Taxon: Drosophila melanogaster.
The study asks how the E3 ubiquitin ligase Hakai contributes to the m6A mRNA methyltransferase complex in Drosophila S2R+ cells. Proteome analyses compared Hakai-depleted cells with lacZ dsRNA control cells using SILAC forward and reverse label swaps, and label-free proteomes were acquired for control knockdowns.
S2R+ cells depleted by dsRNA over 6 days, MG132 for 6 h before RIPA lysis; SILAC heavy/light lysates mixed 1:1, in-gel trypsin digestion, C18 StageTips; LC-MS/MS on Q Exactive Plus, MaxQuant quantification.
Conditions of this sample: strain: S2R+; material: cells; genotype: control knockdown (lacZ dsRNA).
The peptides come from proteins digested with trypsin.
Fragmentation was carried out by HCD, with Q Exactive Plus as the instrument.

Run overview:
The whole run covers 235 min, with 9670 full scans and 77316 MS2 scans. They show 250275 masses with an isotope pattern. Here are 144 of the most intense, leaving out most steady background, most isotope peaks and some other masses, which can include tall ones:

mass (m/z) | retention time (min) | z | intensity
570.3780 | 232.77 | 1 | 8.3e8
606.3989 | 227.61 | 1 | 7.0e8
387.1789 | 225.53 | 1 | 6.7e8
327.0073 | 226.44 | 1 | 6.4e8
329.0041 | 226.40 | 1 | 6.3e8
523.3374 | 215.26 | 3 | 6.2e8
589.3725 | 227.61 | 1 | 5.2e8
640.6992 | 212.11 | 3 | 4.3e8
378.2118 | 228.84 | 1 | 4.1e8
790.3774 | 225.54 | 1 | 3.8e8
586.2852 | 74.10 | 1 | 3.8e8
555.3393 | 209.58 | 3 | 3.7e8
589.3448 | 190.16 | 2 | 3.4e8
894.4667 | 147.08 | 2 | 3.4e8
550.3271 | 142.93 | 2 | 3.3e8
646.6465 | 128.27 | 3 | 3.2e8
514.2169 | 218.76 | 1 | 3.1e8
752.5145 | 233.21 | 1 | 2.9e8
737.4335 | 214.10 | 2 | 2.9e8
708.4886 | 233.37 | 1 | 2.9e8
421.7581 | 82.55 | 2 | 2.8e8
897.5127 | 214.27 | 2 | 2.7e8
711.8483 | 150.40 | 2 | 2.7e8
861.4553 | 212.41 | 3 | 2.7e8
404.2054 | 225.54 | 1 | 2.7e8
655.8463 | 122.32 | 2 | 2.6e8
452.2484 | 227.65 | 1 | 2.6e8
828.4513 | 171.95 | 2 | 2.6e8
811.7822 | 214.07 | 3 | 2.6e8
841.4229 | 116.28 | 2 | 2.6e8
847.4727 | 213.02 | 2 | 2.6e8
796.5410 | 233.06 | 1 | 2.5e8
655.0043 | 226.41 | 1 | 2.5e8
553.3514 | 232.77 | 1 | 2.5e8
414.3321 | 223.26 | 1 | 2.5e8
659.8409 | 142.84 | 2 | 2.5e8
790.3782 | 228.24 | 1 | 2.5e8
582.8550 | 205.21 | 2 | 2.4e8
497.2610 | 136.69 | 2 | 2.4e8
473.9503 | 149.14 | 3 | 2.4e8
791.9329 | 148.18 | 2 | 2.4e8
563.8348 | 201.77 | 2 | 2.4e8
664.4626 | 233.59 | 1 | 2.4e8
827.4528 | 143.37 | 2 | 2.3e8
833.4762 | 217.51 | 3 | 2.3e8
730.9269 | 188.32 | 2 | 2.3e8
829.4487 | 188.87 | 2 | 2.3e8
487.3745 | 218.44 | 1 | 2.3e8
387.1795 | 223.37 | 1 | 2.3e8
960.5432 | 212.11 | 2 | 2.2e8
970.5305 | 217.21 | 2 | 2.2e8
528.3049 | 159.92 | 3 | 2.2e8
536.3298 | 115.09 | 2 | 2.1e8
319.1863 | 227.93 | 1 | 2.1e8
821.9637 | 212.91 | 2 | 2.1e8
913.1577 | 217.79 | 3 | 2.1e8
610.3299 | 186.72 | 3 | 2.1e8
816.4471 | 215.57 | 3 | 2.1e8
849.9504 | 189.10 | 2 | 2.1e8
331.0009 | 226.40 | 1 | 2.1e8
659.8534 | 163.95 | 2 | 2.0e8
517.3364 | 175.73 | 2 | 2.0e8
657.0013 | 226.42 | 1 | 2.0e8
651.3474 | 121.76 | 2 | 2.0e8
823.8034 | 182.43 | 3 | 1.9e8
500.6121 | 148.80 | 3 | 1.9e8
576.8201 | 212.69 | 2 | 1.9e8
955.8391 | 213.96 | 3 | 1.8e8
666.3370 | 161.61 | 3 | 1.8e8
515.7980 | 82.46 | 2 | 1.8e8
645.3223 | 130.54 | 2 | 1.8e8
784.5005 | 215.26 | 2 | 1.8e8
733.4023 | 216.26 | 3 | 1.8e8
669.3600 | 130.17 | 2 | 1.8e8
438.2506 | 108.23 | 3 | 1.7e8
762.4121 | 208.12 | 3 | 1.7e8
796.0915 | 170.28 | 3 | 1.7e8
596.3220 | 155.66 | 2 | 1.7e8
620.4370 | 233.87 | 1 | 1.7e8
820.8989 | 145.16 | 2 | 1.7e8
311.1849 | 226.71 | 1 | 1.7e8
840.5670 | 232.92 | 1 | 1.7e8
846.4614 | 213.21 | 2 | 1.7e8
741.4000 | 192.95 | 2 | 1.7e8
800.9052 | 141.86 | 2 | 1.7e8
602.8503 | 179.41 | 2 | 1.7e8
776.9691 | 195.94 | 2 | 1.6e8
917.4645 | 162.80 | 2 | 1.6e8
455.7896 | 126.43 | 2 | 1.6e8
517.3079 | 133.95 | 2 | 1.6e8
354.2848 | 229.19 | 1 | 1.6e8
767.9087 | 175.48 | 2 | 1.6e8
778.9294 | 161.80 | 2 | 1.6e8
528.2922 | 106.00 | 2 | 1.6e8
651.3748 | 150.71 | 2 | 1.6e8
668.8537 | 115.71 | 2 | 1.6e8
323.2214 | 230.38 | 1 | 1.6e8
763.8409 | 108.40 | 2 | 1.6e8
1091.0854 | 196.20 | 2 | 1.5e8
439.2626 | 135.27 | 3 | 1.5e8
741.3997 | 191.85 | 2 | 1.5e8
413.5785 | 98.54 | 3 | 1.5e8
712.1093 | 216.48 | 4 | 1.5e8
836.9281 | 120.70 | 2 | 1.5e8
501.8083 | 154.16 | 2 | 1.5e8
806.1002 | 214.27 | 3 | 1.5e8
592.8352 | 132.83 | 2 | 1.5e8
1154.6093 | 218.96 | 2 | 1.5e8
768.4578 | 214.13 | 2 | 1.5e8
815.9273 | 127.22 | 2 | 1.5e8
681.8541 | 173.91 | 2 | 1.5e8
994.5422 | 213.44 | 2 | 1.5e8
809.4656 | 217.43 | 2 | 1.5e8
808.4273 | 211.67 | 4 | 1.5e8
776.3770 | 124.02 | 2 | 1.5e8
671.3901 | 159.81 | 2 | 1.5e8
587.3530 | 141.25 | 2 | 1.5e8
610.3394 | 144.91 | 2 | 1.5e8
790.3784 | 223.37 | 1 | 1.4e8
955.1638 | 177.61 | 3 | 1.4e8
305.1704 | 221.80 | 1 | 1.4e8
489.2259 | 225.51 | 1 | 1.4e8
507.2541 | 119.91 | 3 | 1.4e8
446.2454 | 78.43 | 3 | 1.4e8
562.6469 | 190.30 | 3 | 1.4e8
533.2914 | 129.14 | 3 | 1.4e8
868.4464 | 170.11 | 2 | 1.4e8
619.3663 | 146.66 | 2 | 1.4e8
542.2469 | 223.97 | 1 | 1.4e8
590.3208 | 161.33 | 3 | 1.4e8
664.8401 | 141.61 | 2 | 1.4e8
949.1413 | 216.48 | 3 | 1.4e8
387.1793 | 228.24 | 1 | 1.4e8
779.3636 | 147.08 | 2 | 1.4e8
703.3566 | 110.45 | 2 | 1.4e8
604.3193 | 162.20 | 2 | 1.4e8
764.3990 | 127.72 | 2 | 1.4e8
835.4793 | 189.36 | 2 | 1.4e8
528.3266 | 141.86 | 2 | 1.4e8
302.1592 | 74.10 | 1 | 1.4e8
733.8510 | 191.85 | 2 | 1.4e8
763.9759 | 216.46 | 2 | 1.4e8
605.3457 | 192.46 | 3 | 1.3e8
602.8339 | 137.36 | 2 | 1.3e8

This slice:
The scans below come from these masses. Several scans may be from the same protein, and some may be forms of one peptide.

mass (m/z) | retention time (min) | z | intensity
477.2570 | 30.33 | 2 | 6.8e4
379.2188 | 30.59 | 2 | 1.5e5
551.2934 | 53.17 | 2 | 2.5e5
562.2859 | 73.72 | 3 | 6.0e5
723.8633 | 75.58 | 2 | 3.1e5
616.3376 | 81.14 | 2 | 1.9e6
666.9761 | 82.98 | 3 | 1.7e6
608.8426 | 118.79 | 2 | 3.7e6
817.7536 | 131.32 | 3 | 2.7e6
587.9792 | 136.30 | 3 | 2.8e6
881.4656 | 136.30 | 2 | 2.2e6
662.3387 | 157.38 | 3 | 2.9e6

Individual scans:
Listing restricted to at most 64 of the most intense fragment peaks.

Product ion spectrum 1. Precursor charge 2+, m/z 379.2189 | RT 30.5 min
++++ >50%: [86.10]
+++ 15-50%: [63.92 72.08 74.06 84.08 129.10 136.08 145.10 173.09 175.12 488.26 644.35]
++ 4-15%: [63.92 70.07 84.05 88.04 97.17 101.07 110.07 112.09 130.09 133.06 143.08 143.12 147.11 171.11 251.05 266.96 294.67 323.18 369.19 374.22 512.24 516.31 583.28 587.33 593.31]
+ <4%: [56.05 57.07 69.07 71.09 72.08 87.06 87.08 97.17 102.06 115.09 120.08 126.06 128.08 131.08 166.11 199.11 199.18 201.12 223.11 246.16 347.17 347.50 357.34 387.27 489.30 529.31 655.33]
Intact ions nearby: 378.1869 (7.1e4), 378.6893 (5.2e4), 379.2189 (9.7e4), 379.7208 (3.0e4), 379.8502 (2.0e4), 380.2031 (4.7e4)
Candidate: LGVNAQR
Conf.: 98%
Competing matches: none
Peaks accounted for:
175.12  y1 +R
374.22  y3 +AQ
488.26  y4 +N
587.33  y5 +V
644.35  y6 +G
171.11  b2 +LG
143.12  a2
72.08  imm V
84.05  imm Q-NH3
86.10  imm L/I
87.06  imm N
101.07  imm Q
112.09  imm R-NH3

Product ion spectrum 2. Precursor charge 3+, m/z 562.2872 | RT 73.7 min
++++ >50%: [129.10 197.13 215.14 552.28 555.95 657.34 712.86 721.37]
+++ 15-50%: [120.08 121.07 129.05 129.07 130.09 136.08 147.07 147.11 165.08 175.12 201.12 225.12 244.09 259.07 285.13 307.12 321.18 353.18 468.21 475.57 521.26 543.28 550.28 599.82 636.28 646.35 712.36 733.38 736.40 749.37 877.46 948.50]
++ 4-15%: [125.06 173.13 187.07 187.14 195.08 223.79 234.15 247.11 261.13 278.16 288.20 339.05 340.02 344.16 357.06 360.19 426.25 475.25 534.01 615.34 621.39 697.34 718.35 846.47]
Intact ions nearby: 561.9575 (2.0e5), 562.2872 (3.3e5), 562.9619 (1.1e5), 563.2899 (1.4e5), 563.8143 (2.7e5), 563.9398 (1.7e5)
Candidate: EIQDLHAKLDAESSK with an M+1 precursor
Conf.: 90%
Competing matches: none
Peaks accounted for:
147.11  y1 +K
234.15  y2 +S
321.18  y3 +S
521.26  y5 +AE
261.13  y5^2
636.28  y6 +D
749.37  y7 +L
877.46  y8 +K
948.50  y9 +A
543.28  y10^2 +H
599.82  y11^2 +L
657.34  y12^2 +D
721.37  y13^2 +Q
129.10  y1-H2O
130.09  y1-NH3
712.36  y13-H2O^2
712.86  y13-NH3^2
225.12  b2-H2O
353.18  b3-H2O
468.21  b4-H2O
718.35  b6-H2O
215.14  a2
555.95  precursor-H2O^3
187.07  int(DA)
244.09  int(QD)

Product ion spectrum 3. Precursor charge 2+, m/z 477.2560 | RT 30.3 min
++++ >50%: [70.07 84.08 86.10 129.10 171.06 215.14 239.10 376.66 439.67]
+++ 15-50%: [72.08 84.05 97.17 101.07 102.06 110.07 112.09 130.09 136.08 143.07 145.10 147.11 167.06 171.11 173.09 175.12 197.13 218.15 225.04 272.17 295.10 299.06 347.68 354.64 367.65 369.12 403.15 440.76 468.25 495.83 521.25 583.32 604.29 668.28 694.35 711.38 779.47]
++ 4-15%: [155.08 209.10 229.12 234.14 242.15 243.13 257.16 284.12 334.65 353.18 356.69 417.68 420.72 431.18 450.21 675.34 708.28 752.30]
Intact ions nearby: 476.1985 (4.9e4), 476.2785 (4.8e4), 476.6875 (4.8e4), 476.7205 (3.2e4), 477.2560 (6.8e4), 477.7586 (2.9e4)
Candidate: EIQDLHAK
Conf.: 90%
Competing matches: none
Peaks accounted for:
147.11  y1 +K
218.15  y2 +A
583.32  y5 +DLH
711.38  y6 +Q
243.13  b2 +EI
129.10  y1-H2O
130.09  y1-NH3
694.35  y6-NH3
347.68  y6-NH3^2
353.18  b3-H2O
102.06  a1
215.14  a2
468.25  precursor-H2O^2
84.05  imm E-H2O
84.08  imm K-NH3
86.10  imm L/I
101.07  imm Q
110.07  imm H

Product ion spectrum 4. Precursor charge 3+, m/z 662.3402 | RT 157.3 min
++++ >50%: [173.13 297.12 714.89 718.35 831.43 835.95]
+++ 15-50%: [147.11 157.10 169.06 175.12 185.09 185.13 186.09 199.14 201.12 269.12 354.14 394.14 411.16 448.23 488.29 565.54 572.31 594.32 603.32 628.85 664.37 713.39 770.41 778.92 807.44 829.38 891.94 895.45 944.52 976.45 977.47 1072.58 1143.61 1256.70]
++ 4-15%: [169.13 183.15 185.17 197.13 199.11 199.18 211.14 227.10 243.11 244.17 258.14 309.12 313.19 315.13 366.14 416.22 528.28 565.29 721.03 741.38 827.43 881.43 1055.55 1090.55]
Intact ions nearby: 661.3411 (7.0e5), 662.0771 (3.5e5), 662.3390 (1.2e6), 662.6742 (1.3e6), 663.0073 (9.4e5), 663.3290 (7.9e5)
Candidate: EGQGGQTALAQLLDDANKR
Conf.: 99%
Competing matches: none
Peaks accounted for:
175.12  y1 +R
488.29  y4 +ANK
603.32  y5 +D
718.35  y6 +D
831.43  y7 +L
416.22  y7^2
944.52  y8 +L
1072.58  y9 +Q
1143.61  y10 +A
572.31  y10^2
1256.70  y11 +L
628.85  y11^2
664.37  y12^2 +A
714.89  y13^2 +T
778.92  y14^2 +Q
807.44  y15^2 +G
835.95  y16^2 +G
315.13  b3 +EGQ
1055.55  y9-NH3
770.41  y14-NH3^2
827.43  y16-NH3^2
169.06  b2-H2O
297.12  b3-H2O
354.14  b4-H2O
411.16  b5-H2O
185.13  int(AL)
186.09  int(GQ)
243.11  int(GQG)
313.19  int(LAQ)

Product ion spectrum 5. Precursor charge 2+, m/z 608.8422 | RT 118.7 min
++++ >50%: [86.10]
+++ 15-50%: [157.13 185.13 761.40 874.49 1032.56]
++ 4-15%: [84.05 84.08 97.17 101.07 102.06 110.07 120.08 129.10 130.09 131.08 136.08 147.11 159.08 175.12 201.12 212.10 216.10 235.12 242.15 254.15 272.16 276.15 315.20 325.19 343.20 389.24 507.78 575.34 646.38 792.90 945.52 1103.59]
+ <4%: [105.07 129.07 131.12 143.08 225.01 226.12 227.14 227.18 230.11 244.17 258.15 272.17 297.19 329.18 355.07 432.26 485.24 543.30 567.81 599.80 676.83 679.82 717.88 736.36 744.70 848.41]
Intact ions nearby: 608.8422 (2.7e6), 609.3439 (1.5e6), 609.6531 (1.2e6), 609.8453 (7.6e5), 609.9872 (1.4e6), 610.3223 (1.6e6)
Candidate: IASALDASVLEK
Conf.: 99%
Competing matches: none
Peaks accounted for:
147.11  y1 +K
276.15  y2 +E
389.24  y3 +L
575.34  y5 +SV
646.38  y6 +A
761.40  y7 +D
874.49  y8 +L
945.52  y9 +A
1032.56  y10 +S
1103.59  y11 +A
185.13  b2 +IA
272.16  b3 +S
343.20  b4 +A
129.10  y1-H2O
130.09  y1-NH3
258.15  y2-H2O
507.78  y10-H2O^2
543.30  y11-H2O^2
254.15  b3-H2O
325.19  b4-H2O
157.13  a2
244.17  a3
315.20  a4
131.08  int(AS-CO)
159.08  int(AS)
212.10  int(ASA-H2O)
230.11  int(ASA)
84.05  imm E-H2O
84.08  imm K-NH3
86.10  imm L/I
102.06  imm E

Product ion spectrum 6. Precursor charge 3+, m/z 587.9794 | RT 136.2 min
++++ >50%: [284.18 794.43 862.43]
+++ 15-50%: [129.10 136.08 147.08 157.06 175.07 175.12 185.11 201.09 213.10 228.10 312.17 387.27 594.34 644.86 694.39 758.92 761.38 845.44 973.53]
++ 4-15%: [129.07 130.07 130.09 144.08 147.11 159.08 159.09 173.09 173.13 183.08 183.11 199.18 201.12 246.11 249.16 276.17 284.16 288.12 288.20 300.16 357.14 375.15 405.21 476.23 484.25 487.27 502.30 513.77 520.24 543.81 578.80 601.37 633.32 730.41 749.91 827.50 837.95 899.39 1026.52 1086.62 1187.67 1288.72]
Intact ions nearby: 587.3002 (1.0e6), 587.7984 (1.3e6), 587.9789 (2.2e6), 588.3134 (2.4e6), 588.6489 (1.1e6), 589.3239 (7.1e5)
Candidate: SSAEVTTLKDEVDVLR
Conf.: 99%
Competing matches: none
Peaks accounted for:
175.12  y1 +R
288.20  y2 +L
387.27  y3 +V
502.30  y4 +D
601.37  y5 +V
730.41  y6 +E
845.44  y7 +D
973.53  y8 +K
487.27  y8^2
1086.62  y9 +L
543.81  y9^2
1187.67  y10 +T
594.34  y10^2
1288.72  y11 +T
644.86  y11^2
694.39  y12^2 +V
758.92  y13^2 +E
794.43  y14^2 +A
837.95  y15^2 +S
175.07  b2 +SS
246.11  b3 +A
375.15  b4 +E
749.91  y13-H2O^2
157.06  b2-H2O
228.10  b3-H2O
357.14  b4-H2O
147.08  a2
159.08  int(SA)
173.09  int(AE-CO)
173.13  int(VT-CO)
183.08  int(AE-H2O)
183.11  int(VT-H2O)
201.09  int(AE)
201.12  int(VT)
288.12  int(SAE)
300.16  int(AEV)

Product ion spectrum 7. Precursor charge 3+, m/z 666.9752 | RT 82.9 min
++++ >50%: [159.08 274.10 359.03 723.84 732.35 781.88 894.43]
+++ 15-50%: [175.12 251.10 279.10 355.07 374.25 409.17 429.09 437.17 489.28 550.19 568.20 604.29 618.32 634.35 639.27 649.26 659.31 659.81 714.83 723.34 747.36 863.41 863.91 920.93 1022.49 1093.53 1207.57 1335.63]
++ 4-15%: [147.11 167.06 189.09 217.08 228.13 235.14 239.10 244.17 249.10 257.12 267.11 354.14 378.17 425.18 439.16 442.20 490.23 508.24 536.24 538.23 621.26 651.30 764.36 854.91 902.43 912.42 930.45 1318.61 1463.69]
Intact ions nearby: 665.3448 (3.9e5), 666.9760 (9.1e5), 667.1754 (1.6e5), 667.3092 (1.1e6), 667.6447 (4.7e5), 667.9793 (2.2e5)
Candidate: SADYVQQNAQFEEDAKR
Conf.: 99%
Competing matches: none
Peaks accounted for:
175.12  y1 +R
374.25  y3 +AK
489.28  y4 +D
618.32  y5 +E
747.36  y6 +E
894.43  y7 +F
1022.49  y8 +Q
1093.53  y9 +A
1207.57  y10 +N
604.29  y10^2
1335.63  y11 +Q
1463.69  y12 +Q
732.35  y12^2
781.88  y13^2 +V
863.41  y14^2 +Y
920.93  y15^2 +D
159.08  b2 +SA
274.10  b3 +D
437.17  b4 +Y
536.24  b5 +V
1318.61  y11-NH3
659.31  y11-H2O^2
659.81  y11-NH3^2
723.34  y12-H2O^2
723.84  y12-NH3^2
854.91  y14-NH3^2
912.42  y15-NH3^2
409.17  a4
508.24  a5
228.13  int(VQ)
251.10  int(DY-CO)
257.12  int(QQ)
279.10  int(DY)
378.17  int(DYV)
442.20  int(QQNA)
863.91  y14^2 M+1

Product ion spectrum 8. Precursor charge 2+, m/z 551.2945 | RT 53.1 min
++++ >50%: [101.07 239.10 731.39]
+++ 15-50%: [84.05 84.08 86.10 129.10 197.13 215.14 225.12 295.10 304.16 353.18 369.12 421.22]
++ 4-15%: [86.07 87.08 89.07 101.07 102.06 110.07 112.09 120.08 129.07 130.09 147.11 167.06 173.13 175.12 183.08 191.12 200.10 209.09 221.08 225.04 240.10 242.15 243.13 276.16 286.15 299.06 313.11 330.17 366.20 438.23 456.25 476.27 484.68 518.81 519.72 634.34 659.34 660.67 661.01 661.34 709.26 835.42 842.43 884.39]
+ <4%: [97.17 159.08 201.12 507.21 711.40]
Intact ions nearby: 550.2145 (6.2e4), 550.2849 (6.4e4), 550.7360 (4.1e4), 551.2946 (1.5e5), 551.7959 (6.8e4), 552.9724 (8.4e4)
Candidate: ELQPSATVEK
Conf.: 99%
Competing matches: none
Peaks accounted for:
147.11  y1 +K
276.16  y2 +E
476.27  y4 +TV
634.34  y6 +SA
731.39  y7 +P
366.20  y7^2
243.13  b2 +EL
129.10  y1-H2O
130.09  y1-NH3
842.43  y8-NH3
421.22  y8-H2O^2
225.12  b2-H2O
353.18  b3-H2O
102.06  a1
215.14  a2
456.25  int(PSATV)
84.05  imm E-H2O
84.08  imm K-NH3
86.10  imm L/I
101.07  imm Q

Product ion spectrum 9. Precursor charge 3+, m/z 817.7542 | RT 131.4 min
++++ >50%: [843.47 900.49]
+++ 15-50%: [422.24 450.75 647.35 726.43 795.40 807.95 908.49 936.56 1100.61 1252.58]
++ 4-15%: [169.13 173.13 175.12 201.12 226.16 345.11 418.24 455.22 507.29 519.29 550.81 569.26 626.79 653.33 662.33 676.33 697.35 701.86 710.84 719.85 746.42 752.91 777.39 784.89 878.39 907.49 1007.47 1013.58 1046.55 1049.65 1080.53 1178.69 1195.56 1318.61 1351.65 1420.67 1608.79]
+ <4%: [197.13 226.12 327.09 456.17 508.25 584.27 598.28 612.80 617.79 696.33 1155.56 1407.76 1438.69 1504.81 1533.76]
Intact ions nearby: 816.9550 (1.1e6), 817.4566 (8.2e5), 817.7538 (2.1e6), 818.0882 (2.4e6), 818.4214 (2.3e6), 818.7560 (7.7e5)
Candidate: LEQHSTVIGDDGVSLGPVQTGSVR
Conf.: 99%
Competing matches: none
Peaks accounted for:
175.12  y1 +R
418.24  y4 +GSV
519.29  y5 +T
647.35  y6 +Q
746.42  y7 +V
843.47  y8 +P
422.24  y8^2
900.49  y9 +G
450.75  y9^2
1013.58  y10 +L
507.29  y10^2
1100.61  y11 +S
550.81  y11^2
508.25  b4
696.33  b6 +ST
795.40  b7 +V
908.49  b8 +I
1080.53  b10 +GD
1195.56  b11 +D
598.28  b11^2
1252.58  b12 +G
626.79  b12^2
1351.65  b13 +V
676.33  b13^2
1438.69  b14 +S
719.85  b14^2
1608.79  b16 +LG
777.39  b7-H2O
617.79  b12-H2O^2
1420.67  b14-H2O
710.84  b14-H2O^2
1533.76  b15-H2O
169.13  int(PV-CO)
173.13  int(TV-CO)
197.13  int(PV)
201.12  int(TV)
345.11  int(GDDG)

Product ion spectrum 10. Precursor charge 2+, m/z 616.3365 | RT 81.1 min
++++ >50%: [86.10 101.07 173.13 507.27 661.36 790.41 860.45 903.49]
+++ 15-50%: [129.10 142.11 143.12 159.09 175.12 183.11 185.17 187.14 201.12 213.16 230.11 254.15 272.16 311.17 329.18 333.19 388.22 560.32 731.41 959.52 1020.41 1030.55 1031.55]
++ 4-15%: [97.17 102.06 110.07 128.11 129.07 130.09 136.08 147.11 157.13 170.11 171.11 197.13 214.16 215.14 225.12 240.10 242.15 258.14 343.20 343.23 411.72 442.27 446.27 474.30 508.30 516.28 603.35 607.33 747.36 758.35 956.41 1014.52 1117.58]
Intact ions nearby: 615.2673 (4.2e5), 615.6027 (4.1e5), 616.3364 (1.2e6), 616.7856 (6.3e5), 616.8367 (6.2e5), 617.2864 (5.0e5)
Candidate: VTQLETNLSAR
Conf.: 99%
Competing matches: none
Peaks accounted for:
175.12  y1 +R
333.19  y3 +SA
446.27  y4 +L
560.32  y5 +N
661.36  y6 +T
790.41  y7 +E
903.49  y8 +L
1031.55  y9 +Q
516.28  y9^2
201.12  b2 +VT
329.18  b3 +Q
442.27  b4 +L
1014.52  y9-NH3
507.27  y9-H2O^2
183.11  b2-H2O
311.17  b3-H2O
173.13  a2
607.33  precursor-H2O^2
214.16  int(QL-CO)
230.11  int(TQ)
242.15  int(QL)
254.15  int(LSA-H2O)
272.16  int(LSA)
343.20  int(TQL)
86.10  imm L/I
101.07  imm Q
102.06  imm E

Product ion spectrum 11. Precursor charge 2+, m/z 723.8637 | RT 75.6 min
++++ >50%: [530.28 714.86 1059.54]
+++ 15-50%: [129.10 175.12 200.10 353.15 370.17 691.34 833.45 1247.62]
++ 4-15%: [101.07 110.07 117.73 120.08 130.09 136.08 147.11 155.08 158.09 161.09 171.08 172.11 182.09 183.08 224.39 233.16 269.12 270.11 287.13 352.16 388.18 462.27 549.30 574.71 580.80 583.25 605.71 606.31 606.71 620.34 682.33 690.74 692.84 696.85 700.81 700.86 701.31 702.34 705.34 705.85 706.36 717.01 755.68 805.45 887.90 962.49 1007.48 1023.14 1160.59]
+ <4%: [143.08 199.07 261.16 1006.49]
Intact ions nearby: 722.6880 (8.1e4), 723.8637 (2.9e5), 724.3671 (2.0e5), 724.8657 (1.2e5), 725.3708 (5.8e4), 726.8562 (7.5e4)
Candidate: QASTPEGGVASSLSR
Conf.: 99%
Competing matches: none
Peaks accounted for:
175.12  y1 +R
462.27  y4 +SLS
549.30  y5 +S
620.34  y6 +A
833.45  y9 +GGV
962.49  y10 +E
1059.54  y11 +P
530.28  y11^2
1160.59  y12 +T
580.80  y12^2
1247.62  y13 +S
200.10  b2 +QA
287.13  b3 +S
388.18  b4 +T
158.09  y1-NH3
182.09  b2-H2O
183.08  b2-NH3
269.12  b3-H2O
270.11  b3-NH3
370.17  b4-H2O
101.07  a1
172.11  a2
714.86  precursor-H2O^2

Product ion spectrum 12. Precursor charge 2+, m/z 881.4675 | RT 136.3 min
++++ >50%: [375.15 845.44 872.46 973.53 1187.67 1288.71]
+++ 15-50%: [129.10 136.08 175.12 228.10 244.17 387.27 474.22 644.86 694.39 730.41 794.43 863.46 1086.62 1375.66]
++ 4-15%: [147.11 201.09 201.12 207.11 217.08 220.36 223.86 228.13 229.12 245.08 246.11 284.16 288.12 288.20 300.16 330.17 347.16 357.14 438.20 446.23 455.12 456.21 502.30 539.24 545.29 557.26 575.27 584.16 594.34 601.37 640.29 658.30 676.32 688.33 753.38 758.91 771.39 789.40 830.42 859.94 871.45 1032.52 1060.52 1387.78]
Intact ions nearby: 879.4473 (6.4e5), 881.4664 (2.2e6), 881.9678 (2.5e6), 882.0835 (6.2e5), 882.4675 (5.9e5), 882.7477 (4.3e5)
The same neutral mass as scan 6, in a different charge state and at about the same time. Recurring here: scan 6's y9, y10, y10^2, y11, y11^2, y12^2, y13^2 and y14^2.
Candidate: SSAEVTTLKDEVDVLR
Conf.: 99%
Competing matches: none
Peaks accounted for:
175.12  y1 +R
288.20  y2 +L
387.27  y3 +V
502.30  y4 +D
601.37  y5 +V
730.41  y6 +E
845.44  y7 +D
973.53  y8 +K
1086.62  y9 +L
1187.67  y10 +T
594.34  y10^2
1288.71  y11 +T
644.86  y11^2
1387.78  y12 +V
694.39  y12^2
758.91  y13^2 +E
794.43  y14^2 +A
246.11  b3 +SSA
375.15  b4 +E
474.22  b5 +V
575.27  b6 +T
676.32  b7 +T
789.40  b8 +L
1032.52  b10 +KD
1375.66  b13 +EVD
688.33  b13^2
228.10  b3-H2O
357.14  b4-H2O
456.21  b5-H2O
557.26  b6-H2O
658.30  b7-H2O
771.39  b8-H2O
347.16  a4
446.23  a5
872.46  precursor-H2O^2
201.09  int(AE)
201.12  int(VT)
217.08  int(DE-CO)
229.12  int(EV)
245.08  int(DE)
288.12  int(SAE)
300.16  int(AEV)
330.17  int(EVT)

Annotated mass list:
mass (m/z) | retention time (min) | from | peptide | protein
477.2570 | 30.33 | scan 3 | EIQDLHAK | hook
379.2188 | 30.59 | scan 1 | LGVNAQR | hook
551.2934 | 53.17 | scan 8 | ELQPSATVEK | hook
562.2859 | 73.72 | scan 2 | EIQDLHAKLDAESSK with an M+1 precursor | hook
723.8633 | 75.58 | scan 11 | QASTPEGGVASSLSR | hook
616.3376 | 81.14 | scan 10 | VTQLETNLSAR | hook
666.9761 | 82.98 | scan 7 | SADYVQQNAQFEEDAKR | hook
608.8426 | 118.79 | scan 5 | IASALDASVLEK | hook
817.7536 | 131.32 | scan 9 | LEQHSTVIGDDGVSLGPVQTGSVR | hook
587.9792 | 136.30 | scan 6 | SSAEVTTLKDEVDVLR | hook
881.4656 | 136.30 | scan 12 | SSAEVTTLKDEVDVLR | hook
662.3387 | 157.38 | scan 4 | EGQGGQTALAQLLDDANKR | hook

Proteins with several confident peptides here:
- Scans 1, 2, 3, 4, 5, 6, 7, 8, 9, 10, 11 and 12: 11 peptides of Protein hook (hook, Q24185). These scans cover residues 159-173, 227-250, 299-314, 351-367, 381-395, 453-462, 475-493, 559-569, 598-609 and 637-643 of its 679 residues.